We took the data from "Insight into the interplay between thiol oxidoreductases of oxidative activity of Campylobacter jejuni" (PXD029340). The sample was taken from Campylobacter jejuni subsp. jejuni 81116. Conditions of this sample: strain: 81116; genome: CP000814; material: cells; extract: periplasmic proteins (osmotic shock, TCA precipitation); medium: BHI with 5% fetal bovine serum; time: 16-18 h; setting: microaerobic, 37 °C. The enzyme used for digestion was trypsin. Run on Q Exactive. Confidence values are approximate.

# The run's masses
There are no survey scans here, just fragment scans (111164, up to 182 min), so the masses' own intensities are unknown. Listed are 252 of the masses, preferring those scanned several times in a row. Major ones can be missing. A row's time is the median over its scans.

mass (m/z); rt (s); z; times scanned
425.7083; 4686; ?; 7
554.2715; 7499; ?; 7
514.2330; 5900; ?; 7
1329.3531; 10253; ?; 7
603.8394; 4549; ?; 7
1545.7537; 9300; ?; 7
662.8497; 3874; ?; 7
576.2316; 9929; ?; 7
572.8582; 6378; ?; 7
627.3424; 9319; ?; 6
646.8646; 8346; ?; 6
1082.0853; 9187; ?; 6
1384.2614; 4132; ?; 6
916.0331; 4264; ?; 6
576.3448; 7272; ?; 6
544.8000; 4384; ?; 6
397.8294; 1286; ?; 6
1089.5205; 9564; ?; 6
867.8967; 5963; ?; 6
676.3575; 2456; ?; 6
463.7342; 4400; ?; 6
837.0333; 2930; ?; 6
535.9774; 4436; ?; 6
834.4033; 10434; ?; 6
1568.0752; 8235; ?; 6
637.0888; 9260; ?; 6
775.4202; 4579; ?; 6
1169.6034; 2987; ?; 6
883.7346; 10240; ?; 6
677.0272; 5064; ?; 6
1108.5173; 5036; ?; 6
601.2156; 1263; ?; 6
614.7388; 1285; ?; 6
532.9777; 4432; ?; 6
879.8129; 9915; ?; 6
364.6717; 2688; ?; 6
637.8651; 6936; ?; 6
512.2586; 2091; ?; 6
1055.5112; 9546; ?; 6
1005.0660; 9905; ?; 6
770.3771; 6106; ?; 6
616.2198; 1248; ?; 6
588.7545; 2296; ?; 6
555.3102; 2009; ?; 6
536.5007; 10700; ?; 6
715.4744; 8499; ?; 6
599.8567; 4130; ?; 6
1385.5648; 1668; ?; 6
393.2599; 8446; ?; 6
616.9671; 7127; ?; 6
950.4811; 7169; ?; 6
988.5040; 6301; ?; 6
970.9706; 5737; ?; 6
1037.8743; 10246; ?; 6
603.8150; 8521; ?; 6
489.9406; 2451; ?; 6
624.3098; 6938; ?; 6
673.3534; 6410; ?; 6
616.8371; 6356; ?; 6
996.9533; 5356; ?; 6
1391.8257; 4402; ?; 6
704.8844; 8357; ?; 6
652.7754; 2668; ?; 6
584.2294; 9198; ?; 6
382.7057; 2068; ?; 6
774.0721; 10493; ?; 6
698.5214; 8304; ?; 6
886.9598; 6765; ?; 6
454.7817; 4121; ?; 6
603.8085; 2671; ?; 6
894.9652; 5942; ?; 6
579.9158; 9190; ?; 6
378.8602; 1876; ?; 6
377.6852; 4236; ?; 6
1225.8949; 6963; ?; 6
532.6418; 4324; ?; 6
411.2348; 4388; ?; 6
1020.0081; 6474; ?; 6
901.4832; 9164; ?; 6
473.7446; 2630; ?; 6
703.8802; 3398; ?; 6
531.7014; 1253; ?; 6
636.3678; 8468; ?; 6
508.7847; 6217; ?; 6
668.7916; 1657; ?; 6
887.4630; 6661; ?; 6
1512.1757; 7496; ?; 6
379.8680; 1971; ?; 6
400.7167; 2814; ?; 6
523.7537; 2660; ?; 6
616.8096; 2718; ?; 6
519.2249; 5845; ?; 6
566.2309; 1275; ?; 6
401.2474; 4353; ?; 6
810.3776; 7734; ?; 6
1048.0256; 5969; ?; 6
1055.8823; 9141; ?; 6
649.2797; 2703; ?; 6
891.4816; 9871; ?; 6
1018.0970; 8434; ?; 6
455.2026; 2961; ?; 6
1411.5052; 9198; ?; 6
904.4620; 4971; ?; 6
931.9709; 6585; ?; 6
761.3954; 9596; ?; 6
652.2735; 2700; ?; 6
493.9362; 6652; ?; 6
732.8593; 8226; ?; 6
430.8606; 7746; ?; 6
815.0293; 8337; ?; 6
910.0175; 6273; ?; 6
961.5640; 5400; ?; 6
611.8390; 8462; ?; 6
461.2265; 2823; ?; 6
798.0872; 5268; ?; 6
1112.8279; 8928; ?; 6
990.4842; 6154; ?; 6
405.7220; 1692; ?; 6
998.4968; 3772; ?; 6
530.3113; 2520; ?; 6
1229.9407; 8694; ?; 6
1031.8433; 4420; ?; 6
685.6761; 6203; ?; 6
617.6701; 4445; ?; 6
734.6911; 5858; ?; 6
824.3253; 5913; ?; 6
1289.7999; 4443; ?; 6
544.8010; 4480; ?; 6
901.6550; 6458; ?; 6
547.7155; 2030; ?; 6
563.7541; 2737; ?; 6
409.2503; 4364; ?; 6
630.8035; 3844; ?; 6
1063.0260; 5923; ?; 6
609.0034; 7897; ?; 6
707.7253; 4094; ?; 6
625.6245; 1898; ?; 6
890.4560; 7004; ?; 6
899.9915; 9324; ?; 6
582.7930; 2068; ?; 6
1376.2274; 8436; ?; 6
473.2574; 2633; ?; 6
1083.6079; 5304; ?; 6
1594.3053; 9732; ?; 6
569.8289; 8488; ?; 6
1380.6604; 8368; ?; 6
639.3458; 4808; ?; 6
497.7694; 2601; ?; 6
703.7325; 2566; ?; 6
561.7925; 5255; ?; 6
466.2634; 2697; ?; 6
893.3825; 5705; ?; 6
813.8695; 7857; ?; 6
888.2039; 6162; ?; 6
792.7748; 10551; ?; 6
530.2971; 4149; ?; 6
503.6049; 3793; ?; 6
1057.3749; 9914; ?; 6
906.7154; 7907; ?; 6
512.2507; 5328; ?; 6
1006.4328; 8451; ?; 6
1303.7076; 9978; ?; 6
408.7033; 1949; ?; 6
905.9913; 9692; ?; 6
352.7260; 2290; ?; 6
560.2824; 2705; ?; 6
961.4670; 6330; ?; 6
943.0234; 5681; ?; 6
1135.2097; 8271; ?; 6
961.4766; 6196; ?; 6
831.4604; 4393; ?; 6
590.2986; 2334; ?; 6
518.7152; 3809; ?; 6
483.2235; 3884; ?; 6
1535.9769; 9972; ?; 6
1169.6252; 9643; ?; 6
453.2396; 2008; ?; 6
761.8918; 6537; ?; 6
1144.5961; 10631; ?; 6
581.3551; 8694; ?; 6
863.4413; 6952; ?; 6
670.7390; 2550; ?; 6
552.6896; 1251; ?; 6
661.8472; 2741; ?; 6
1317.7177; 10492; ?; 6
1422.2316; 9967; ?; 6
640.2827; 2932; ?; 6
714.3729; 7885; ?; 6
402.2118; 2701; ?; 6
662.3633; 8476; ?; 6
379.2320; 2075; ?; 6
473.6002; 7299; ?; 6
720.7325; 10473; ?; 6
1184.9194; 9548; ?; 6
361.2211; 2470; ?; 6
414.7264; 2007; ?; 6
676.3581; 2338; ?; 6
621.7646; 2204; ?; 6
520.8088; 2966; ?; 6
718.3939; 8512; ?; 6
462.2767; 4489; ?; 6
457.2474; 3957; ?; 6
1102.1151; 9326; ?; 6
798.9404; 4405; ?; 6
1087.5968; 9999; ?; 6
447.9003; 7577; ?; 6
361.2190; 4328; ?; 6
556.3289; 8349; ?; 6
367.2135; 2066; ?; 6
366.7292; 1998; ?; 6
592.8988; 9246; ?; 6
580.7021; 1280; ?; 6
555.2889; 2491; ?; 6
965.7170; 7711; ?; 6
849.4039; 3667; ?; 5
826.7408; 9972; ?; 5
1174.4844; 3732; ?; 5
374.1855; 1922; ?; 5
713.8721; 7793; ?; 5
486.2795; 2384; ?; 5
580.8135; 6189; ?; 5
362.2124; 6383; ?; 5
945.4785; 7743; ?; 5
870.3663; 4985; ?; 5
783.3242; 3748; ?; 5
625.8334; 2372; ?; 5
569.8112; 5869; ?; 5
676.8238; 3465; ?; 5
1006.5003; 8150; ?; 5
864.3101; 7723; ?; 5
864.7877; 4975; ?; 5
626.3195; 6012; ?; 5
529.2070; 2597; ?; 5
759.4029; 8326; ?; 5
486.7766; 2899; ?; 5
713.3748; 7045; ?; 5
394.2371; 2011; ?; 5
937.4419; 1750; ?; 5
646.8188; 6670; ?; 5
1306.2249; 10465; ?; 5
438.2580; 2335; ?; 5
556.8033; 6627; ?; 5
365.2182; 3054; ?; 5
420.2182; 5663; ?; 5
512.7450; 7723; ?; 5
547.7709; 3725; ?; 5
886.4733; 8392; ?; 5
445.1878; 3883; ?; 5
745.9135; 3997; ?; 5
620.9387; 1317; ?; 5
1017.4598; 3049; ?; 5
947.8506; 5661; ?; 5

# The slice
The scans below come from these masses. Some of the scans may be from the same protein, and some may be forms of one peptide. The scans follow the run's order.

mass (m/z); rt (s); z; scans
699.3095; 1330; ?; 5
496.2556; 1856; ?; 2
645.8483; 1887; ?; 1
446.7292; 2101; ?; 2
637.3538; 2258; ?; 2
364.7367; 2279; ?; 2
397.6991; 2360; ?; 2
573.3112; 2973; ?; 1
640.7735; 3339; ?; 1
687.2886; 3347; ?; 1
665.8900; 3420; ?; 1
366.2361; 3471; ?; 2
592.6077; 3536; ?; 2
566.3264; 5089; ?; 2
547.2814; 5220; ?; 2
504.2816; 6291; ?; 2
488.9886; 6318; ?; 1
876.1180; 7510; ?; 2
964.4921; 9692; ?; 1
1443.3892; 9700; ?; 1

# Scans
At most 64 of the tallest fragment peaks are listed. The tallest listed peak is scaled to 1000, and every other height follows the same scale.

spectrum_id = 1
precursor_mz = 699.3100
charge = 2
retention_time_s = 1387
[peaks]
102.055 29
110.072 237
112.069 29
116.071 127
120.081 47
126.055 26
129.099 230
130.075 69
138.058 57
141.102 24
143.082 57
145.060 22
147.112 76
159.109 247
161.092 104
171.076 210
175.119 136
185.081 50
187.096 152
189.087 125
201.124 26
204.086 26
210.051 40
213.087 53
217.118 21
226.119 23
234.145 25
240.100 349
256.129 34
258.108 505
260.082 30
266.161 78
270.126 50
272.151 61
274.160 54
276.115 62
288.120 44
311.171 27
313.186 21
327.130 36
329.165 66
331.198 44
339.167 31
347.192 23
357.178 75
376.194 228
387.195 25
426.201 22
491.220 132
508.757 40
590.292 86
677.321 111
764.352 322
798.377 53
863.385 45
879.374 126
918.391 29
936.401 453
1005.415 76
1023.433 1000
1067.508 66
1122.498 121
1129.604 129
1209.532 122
Proposed peptide: STSVSGDSSVDSNR - high, 99%
Peak assignments: SG internal (145.060), a2 (161.092), b2-H2O (171.076), y1 (175.119), b2 (189.087), b3-H2O (258.108), b3 (276.115), b4-H2O (357.178), y3 (376.194), y4 (491.220), y5 (590.292), y6 (677.321), y7 (764.352), y8 (879.374), y9-H2O (918.391), y9 (936.401), y10-H2O (1005.415), y10 (1023.433), y11 (1122.498), y12 (1209.532)

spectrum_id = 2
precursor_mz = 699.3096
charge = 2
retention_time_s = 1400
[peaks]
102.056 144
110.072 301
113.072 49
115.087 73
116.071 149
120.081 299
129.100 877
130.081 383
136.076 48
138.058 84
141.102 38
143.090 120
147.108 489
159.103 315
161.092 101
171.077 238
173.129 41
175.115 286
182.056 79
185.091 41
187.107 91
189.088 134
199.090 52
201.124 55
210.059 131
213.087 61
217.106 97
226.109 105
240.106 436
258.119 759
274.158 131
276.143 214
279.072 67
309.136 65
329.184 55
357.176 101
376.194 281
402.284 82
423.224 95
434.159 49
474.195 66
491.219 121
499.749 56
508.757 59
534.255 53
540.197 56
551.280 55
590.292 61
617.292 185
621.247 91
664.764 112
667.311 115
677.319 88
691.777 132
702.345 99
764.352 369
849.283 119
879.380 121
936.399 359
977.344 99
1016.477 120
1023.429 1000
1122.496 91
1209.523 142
The same precursor as scan 1 and at about the same time. Recurring here: scan 1's y5, y6, y7, y8, y9, y10, y11 and y12.
Proposed peptide: STSVSGDSSVDSNR - high, 99%
Peak assignments: a2 (161.092), b2-H2O (171.077), b2 (189.088), b4-H2O (357.176), y3 (376.194), y4-NH3 (474.195), y4 (491.219), y5 (590.292), y6 (677.319), y7 (764.352), y8 (879.380), y9 (936.399), y10 (1023.429), y11 (1122.496), y12 (1209.523)

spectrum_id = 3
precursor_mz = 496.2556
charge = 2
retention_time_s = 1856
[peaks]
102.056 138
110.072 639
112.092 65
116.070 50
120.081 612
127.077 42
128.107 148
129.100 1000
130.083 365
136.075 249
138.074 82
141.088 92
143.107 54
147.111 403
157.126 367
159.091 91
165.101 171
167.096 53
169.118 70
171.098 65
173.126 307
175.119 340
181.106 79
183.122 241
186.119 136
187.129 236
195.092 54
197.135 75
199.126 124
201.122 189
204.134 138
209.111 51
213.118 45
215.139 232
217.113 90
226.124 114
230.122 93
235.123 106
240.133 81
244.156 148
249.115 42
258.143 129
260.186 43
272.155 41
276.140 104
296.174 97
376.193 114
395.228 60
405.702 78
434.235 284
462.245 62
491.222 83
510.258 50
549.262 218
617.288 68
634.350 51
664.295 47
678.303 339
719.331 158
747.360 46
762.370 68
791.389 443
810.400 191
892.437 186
Proposed peptide: VTLEDGTTR - high, 99%
Peak assignments: immonium E (102.056), a2 (173.126), y1 (175.119), b2 (201.122), y4-NH3++ (209.111), y4 (434.235), y5 (549.262), y6 (678.303), y7 (791.389), y8 (892.437)

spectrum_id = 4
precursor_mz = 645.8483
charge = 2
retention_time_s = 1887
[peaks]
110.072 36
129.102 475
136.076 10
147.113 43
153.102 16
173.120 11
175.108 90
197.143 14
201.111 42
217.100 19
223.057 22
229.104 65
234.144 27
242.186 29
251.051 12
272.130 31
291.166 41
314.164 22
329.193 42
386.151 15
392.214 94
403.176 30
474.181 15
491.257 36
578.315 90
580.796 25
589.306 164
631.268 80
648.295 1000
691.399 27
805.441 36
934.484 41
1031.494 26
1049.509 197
Proposed peptide: IKDENISVTGSK - high, 99%
Peak assignments: y1-H2O (129.102), y1 (147.113), y2 (234.144), b2 (242.186), y3 (291.166), y4 (392.214), y6 (578.315), y11-NH3++ (580.796), y11++ (589.306), y7 (691.399), y8 (805.441), y9 (934.484), y10-H2O (1031.494), y10 (1049.509)

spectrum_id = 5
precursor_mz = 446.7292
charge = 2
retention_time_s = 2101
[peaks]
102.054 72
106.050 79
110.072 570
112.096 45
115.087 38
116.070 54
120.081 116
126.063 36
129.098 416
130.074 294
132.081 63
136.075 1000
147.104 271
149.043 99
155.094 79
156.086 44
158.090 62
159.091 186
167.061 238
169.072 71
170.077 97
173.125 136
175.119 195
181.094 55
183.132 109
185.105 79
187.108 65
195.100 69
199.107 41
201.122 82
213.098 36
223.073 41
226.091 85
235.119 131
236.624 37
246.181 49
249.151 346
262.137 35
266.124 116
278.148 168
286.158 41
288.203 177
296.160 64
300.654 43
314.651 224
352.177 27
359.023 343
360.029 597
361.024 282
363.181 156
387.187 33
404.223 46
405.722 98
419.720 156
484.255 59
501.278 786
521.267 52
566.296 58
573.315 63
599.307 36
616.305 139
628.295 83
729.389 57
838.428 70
Proposed peptide: YLDPTQR - fairly high, 90%
Peak assignments: immonium Y (136.075), y1-NH3 (158.090), y1 (175.119), y3 (404.223), y4-NH3 (484.255), y4 (501.278), y5 (616.305), y6 (729.389)

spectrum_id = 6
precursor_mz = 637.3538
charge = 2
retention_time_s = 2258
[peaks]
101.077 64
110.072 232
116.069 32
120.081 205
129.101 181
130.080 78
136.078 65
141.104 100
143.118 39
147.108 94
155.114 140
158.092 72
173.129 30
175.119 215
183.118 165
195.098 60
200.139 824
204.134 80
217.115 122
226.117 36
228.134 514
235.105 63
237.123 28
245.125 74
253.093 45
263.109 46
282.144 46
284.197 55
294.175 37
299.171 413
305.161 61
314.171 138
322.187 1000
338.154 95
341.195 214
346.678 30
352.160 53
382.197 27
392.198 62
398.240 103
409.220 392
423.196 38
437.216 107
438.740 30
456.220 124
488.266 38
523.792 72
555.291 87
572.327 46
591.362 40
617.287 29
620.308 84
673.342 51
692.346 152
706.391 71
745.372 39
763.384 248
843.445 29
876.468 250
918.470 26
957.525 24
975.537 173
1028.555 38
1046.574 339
Proposed peptide: NIAVIAHVDHGK - high, 99%
Peak assignments: immonium H (110.072), y1-H2O (129.101), a2 (200.139), y2 (204.134), b2 (228.134), DH internal (253.093), b3-NH3 (282.144), IAV internal (284.197), b3 (299.171), IAH internal (322.187), y3 (341.195), y6++ (346.678), HVD internal (352.160), y7++ (382.197), b4 (398.240), AHVD internal (423.196), y8++ (438.740), y4 (456.220), y10++ (523.792), y5 (555.291), y6 (692.346), y7-H2O (745.372), y7 (763.384), y8 (876.468), y9-H2O (957.525), y9 (975.537), y10-H2O (1028.555), y10 (1046.574)

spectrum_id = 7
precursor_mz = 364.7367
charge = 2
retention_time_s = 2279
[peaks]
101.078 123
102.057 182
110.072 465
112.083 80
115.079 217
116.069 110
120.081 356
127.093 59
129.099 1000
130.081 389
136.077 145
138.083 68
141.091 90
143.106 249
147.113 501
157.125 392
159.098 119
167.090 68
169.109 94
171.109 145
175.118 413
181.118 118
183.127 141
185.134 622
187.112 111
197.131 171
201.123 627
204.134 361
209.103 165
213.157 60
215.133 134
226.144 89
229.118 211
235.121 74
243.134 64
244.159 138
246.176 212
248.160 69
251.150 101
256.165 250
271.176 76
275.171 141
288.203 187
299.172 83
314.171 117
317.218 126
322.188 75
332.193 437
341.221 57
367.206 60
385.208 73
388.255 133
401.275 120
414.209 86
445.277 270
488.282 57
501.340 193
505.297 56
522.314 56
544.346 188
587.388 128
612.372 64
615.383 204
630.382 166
Proposed peptide: IAVIGAGK - high, 99%
Peak assignments: y1 (147.113), y2 (204.134), y3 (275.171), y4 (332.193), y5 (445.277), y6 (544.346), y7 (615.383)

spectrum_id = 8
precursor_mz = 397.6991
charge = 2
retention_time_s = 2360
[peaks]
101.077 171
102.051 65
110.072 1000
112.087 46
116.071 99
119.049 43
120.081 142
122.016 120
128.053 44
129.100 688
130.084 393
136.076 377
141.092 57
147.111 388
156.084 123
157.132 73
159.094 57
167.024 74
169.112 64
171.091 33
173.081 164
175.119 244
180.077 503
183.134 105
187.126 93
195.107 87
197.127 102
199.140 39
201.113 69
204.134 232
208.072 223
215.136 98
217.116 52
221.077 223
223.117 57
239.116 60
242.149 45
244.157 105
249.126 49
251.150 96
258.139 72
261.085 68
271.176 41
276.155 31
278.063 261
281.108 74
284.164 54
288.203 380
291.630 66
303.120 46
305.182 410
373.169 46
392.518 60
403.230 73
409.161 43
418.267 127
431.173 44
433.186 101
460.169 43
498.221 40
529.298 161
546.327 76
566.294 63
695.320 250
Proposed peptide: VC[+45.9877]QITGK - high, 99%
Peak assignments: y1-NH3 (130.084), y1 (147.111), y2 (204.134), a2 (221.077), y3 (305.182), y4 (418.267), y5-NH3 (529.298), y5 (546.327), y6 (695.320)

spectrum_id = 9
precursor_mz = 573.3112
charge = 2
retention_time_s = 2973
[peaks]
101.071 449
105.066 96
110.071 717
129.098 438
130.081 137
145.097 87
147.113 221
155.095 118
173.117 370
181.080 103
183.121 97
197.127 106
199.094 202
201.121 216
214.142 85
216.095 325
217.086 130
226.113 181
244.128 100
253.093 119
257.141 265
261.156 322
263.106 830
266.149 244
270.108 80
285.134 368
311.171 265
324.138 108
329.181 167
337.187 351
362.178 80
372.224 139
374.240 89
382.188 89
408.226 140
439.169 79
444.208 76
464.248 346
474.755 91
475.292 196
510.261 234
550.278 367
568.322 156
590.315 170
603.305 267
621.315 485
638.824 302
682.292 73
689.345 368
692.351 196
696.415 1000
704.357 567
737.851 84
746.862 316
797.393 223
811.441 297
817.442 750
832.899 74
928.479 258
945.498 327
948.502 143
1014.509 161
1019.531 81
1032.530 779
Proposed peptide: ISQLNDTLNK - high, 99%
Peak assignments: immonium Q (101.071), y1 (147.113), b2 (201.121), y2-NH3 (244.128), y2 (261.156), b3-H2O (311.171), b3 (329.181), y3 (374.240), LNDT internal (444.208), y8-H2O++ (464.248), y4 (475.292), y5 (590.315), y6 (704.357), y7 (817.442), y8-NH3 (928.479), y8 (945.498), y9-H2O (1014.509), y9 (1032.530)

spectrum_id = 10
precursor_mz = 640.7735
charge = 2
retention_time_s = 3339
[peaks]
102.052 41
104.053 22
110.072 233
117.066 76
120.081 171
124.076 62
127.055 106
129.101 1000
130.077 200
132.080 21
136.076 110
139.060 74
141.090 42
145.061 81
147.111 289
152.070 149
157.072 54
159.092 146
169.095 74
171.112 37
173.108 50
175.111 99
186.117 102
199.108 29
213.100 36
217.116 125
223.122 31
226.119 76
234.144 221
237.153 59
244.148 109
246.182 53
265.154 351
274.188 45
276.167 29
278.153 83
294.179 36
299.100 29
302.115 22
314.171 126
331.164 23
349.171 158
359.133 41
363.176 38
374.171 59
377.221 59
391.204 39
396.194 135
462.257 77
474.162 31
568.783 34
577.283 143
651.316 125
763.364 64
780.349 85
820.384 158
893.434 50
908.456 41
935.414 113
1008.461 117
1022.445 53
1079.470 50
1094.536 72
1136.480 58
Proposed peptide: GSGGSDGWDIDSK - high, 99%
Peak assignments: a2 (117.066), y1-H2O (129.101), b2 (145.061), y1 (147.111), immonium W (159.092), y2-NH3 (217.116), y2 (234.144), y3-H2O (331.164), y3 (349.171), DGW internal (359.133), y4 (462.257), DGWD internal (474.162), y5 (577.283), y6 (763.364), y7 (820.384), y8 (935.414), y9 (1022.445), y10 (1079.470), y11 (1136.480)

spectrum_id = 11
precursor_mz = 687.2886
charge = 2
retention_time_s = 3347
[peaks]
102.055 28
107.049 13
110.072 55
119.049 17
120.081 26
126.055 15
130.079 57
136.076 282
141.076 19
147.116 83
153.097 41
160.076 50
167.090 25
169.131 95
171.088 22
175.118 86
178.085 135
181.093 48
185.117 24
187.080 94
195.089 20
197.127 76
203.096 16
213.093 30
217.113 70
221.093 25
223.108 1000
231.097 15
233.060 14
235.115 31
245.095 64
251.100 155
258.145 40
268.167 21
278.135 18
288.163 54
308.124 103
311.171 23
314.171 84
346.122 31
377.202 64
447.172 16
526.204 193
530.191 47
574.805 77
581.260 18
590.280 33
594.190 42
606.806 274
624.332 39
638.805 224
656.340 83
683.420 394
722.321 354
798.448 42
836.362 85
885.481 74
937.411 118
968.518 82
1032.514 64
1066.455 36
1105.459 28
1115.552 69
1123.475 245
Proposed peptide: SYGETNPVC[+45.9877]TEK - high, 99%
Peak assignments: immonium E (102.055), immonium Y (136.076), PV-CO internal (169.131), PV internal (197.127), YG internal (221.093), a2 (223.108), ET internal (231.097), b2 (251.100), y2-H2O (258.145), b3 (308.124), NPV internal (311.171), y3 (377.202), PVC[+45.9877]T internal (447.172), y4 (526.204), y6 (722.321), y7 (836.362), y8 (937.411), y9 (1066.455), y10-H2O (1105.459), y10 (1123.475)

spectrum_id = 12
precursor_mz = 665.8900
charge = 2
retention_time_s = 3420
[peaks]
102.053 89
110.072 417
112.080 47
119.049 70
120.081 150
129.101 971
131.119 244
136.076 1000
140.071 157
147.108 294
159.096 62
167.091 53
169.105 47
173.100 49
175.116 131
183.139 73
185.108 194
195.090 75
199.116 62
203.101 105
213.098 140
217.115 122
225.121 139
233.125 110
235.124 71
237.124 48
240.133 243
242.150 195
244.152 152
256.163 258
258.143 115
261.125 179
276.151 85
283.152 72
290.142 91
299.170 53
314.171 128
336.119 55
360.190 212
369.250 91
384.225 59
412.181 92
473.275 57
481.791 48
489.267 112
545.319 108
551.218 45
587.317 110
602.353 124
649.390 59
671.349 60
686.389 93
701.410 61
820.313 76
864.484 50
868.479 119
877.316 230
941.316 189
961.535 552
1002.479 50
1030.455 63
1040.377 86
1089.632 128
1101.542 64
Proposed peptide: IQKPYVINVEK - high, 99%
Peak assignments: y1-H2O (129.101), immonium Y (136.076), b2-NH3 (225.121), b2 (242.150), y2-H2O (258.143), PYV internal (360.190), PYVI internal (473.275), y4 (489.267), y9++ (545.319), PYVIN internal (587.317), y5 (602.353), PYVINV internal (686.389), y7 (864.484), y8 (961.535), y9 (1089.632)

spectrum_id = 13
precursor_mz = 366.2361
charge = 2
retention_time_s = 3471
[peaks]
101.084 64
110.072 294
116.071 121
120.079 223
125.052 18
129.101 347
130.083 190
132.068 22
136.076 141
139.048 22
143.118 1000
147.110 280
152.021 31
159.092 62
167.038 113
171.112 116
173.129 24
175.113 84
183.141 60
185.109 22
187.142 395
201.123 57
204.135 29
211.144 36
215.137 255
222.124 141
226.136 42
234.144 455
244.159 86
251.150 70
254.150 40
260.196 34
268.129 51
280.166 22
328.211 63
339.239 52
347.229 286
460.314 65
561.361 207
Proposed peptide: GITILSK - medium, 70%
Peak assignments: y1-H2O (129.101), a2 (143.118), b2 (171.112), y2 (234.144), b3-H2O (254.150), y3 (347.229), y4 (460.314), y5 (561.361)

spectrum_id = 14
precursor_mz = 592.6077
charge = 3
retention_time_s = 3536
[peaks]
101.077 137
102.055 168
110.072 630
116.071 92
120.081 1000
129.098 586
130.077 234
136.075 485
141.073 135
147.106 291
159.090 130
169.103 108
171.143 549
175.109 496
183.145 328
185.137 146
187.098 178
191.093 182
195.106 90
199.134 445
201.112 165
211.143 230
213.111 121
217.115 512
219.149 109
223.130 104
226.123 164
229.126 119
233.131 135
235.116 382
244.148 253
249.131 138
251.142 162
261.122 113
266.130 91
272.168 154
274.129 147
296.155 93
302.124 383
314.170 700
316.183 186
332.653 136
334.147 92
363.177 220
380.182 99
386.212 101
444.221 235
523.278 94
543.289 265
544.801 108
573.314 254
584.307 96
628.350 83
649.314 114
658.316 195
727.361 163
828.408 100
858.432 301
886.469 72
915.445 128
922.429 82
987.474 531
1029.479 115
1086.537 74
Proposed peptide: ADFVNAENSTGFHNPR - fairly high, 90%
Peak assignments: immonium E (102.055), immonium H (110.072), immonium F (120.081), y2 (272.168), y3 (386.212), y4 (523.278), y6 (727.361), y7 (828.408), y8 (915.445), y9 (1029.479)

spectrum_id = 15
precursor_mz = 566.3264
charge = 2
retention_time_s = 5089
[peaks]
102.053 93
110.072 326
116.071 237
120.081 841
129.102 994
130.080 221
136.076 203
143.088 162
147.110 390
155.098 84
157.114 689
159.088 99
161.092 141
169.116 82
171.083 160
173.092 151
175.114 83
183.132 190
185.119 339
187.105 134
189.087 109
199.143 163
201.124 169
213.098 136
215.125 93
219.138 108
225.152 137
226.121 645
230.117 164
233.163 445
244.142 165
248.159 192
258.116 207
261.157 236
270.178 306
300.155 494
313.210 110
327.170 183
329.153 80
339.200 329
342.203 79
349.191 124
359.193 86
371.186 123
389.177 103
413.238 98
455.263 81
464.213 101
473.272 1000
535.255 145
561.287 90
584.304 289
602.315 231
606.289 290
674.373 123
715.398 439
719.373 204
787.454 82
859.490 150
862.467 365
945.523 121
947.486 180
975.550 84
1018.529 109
Proposed peptide: GVLFIEPQTK - fairly high, 90%
Peak assignments: immonium F (120.081), a2 (129.102), y2 (248.159), b3 (270.178), y3-NH3 (359.193), y4-H2O (455.263), y4 (473.272), y5-H2O (584.304), y5 (602.315), y6 (715.398), y7 (862.467), y8 (975.550)

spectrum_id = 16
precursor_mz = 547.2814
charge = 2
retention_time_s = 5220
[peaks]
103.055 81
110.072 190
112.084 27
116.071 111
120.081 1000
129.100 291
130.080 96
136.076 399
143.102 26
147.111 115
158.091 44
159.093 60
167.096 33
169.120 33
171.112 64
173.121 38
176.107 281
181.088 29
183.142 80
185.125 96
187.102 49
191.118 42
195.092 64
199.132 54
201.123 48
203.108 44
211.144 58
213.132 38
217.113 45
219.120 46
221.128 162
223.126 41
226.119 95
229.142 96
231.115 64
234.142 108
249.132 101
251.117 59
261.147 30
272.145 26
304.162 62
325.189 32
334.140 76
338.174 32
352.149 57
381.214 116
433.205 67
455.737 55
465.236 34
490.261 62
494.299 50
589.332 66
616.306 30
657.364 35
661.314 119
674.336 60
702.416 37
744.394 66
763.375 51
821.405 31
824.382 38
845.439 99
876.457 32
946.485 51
Proposed peptide: FTTSYLFSK - high, 99%
Peak assignments: immonium F (120.081), immonium Y (136.076), y1 (147.111), a2 (221.128), b2-H2O (231.115), y2 (234.142), TSY-H2O internal (334.140), TSY internal (352.149), y3 (381.214), y8-NH3++ (465.236), y4 (494.299), y5 (657.364), y6 (744.394), y7 (845.439), y8 (946.485)

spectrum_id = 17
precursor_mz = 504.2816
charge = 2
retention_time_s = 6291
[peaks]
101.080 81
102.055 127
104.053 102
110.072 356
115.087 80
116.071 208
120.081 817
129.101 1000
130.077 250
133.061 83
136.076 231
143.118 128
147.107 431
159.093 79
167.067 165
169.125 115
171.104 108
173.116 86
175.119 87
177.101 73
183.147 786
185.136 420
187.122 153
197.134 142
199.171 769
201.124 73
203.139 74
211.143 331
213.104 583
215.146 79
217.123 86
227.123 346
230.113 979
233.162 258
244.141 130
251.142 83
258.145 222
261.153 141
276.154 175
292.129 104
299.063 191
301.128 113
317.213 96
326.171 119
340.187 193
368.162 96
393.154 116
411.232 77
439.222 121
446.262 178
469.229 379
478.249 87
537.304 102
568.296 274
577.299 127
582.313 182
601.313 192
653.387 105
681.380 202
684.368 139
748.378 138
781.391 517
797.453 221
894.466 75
Proposed peptide: LIGFMGLEK - high, 99%
Peak assignments: immonium E (102.055), immonium M (104.053), immonium F (120.081), y1-H2O (129.101), y2-H2O (258.145), y2 (276.154), y8-NH3++ (439.222), y4 (446.262), y5 (577.299), b6-H2O (601.313), y7 (781.391), y8 (894.466)

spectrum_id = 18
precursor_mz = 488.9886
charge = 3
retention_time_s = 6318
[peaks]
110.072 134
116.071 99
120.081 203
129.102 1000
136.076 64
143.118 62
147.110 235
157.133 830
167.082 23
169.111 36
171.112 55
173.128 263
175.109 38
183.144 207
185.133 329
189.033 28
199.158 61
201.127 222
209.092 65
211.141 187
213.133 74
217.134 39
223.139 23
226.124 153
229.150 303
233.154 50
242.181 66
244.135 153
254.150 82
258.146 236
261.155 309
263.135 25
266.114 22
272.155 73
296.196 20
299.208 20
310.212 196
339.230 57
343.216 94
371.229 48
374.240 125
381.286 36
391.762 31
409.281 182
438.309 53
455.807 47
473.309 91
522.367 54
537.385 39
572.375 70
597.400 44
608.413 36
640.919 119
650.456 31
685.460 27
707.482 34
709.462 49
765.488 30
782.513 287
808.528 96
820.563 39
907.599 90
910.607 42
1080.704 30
Proposed peptide: ALSLGLKPIVVINK - high, 99%
Peak assignments: y1-H2O (129.102), y1 (147.110), a2 (157.133), b3-H2O (254.150), SLG internal (258.146), y2 (261.155), GLK internal (299.208), PIV internal (310.212), LSLG internal (371.229), y3 (374.240), y7++ (391.762), PIVV internal (409.281), KPIV internal (438.309), y8++ (455.807), y4 (473.309), PIVVI internal (522.367), y5 (572.375), y11++ (597.400), y12++ (640.919), y6 (685.460), y7-NH3 (765.488), y7 (782.513), y8 (910.607), y10 (1080.704)

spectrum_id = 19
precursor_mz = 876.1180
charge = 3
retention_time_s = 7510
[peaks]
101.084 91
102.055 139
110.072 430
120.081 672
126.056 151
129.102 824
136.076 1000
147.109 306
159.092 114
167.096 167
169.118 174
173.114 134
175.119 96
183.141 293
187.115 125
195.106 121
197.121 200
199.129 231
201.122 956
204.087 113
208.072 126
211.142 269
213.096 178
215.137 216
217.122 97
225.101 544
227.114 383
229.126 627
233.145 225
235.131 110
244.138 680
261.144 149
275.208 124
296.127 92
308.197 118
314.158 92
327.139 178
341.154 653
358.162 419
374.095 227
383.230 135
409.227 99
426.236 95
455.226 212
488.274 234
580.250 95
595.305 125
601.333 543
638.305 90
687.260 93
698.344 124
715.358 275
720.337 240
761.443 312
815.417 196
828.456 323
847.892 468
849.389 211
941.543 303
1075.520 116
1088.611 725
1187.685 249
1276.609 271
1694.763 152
Proposed peptide: DLEIDKTPYSNYVFLLNPNDKK - fairly high, 90%
Peak assignments: immonium E (102.055), immonium F (120.081), y1-H2O (129.102), immonium Y (136.076), a2 (201.122), y2 (275.208), b3 (358.162), PNDK internal (455.226), y5 (601.333), y6-NH3 (698.344), b12++ (720.337), b7 (815.417), y7 (828.456), y8 (941.543), b9 (1075.520), y9 (1088.611), y10 (1187.685), b11 (1276.609)

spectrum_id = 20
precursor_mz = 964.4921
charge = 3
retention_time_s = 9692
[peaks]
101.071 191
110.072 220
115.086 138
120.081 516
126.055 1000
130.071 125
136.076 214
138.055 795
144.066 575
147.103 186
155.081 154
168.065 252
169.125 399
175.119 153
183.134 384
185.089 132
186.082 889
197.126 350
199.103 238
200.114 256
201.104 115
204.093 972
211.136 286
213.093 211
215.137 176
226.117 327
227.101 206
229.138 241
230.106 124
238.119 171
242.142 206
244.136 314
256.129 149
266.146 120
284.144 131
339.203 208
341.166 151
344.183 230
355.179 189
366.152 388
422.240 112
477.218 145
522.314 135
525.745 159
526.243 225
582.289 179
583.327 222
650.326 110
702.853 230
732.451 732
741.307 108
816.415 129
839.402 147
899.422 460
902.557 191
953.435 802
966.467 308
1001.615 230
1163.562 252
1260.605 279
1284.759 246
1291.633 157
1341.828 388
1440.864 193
Proposed peptide: VPAPSGTNDNPLQLQVFTLGYDNFVGK - fairly high, 90%
Peak assignments: immonium Q (101.071), immonium F (120.081), immonium Y (136.076), b2 (197.126), b9 (839.402), y8 (899.422), b10 (953.435), b12 (1163.562), y11 (1260.605), b13 (1291.633)

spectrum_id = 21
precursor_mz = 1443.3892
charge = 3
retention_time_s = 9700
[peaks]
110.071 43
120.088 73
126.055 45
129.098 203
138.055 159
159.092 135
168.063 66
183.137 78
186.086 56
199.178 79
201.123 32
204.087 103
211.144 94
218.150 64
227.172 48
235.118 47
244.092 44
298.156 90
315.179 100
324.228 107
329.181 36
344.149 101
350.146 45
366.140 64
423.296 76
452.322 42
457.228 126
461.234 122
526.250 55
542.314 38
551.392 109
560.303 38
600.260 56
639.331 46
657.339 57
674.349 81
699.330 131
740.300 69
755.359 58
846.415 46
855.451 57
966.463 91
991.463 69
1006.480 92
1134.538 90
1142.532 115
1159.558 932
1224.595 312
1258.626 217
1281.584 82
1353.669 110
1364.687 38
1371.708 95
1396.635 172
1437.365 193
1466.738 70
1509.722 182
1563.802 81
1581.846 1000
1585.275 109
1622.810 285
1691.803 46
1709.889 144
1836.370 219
Proposed peptide: ILDDLSPHDQFDLISFSSEATTWKPLLVPASTENVNEAK - fairly high, 90%
Peak assignments: immonium H (110.071), immonium W (159.092), a2 (199.178), y2-NH3 (201.123), PL internal (211.144), y2 (218.150), b2 (227.172), PH internal (235.118), DQ internal (244.092), WK internal (315.179), PLL internal (324.228), y3-H2O (329.181), PHD internal (350.146), PLLV internal (423.296), KPLL internal (452.322), b4 (457.228), y4 (461.234), y5 (560.303), PASTEN internal (600.260), b6-H2O (639.331), b6 (657.339), y6 (674.349), PHDQFD internal (740.300), b13++ (755.359), b15-H2O++ (846.415), y9 (991.463), b9 (1006.480), b10 (1134.538), y11-NH3 (1142.532), y11 (1159.558), y12 (1258.626), y25++ (1353.669), y13 (1371.708), b12 (1396.635), b13 (1509.722), y15 (1581.846), b14 (1622.810)

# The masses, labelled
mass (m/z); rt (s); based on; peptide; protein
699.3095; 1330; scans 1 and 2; STSVSGDSSVDSNR; pal
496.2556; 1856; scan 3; VTLEDGTTR; rpmB
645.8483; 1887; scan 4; IKDENISVTGSK; rplO
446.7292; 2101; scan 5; YLDPTQR; typA
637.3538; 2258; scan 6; NIAVIAHVDHGK; typA
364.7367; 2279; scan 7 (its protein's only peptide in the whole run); IAVIGAGK; gpsA (rests on one peptide)
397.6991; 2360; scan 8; VC[+45.9877]QITGK; rpmB
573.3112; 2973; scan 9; ISQLNDTLNK; pal
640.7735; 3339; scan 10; GSGGSDGWDIDSK; pal
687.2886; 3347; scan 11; SYGETNPVC[+45.9877]TEK; pal
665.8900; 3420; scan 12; IQKPYVINVEK; rplO
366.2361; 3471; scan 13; GITILSK (uncertain); typA, if the peptide is right
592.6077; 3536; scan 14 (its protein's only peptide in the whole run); ADFVNAENSTGFHNPR; nitrite reductase (cytochrome; ammonia-forming) (A0A5T0NKT2) (rests on one peptide)
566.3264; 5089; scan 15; GVLFIEPQTK; typA
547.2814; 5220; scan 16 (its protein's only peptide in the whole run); FTTSYLFSK; DUF2860 domain-containing protein (A0A5T1M9P4) (rests on one peptide)
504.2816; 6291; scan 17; LIGFMGLEK; typA
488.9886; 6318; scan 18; ALSLGLKPIVVINK; typA
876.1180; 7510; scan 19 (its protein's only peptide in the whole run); DLEIDKTPYSNYVFLLNPNDKK; Lipoprotein (A0A5T1QQC4) (rests on one peptide)
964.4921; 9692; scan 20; VPAPSGTNDNPLQLQVFTLGYDNFVGK; typA
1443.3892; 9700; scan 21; ILDDLSPHDQFDLISFSSEATTWKPLLVPASTENVNEAK; ITIH4 of Bos taurus, a contaminant

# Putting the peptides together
- Scans 1, 2, 9, 10 and 11: 4 peptides of Peptidoglycan-associated lipoprotein (pal, A0A5C4YEK4). These scans cover residues 23-36, 40-62 and 140-151 of its 168 residues.
- Scans 3 and 8: 2 peptides of Large ribosomal subunit protein bL28 (rpmB, A8FKN5). These scans cover residues 4-10 and 38-46 of its 64 residues.
- Scans 4 and 12: 2 peptides of Large ribosomal subunit protein uL15 (rplO, A0A5T0PXD9). These scans cover residues 67-77 and 119-130 of its 130 residues.
- Scans 5, 6, 15, 17, 18 and 20: 6 peptides of Large ribosomal subunit assembly factor BipA (typA, A0A5T0EN69). These scans cover residues 6-17, 115-128, 193-219, 253-261, 505-514 and 588-594 of its 602 residues. Scan 13 may belong here too.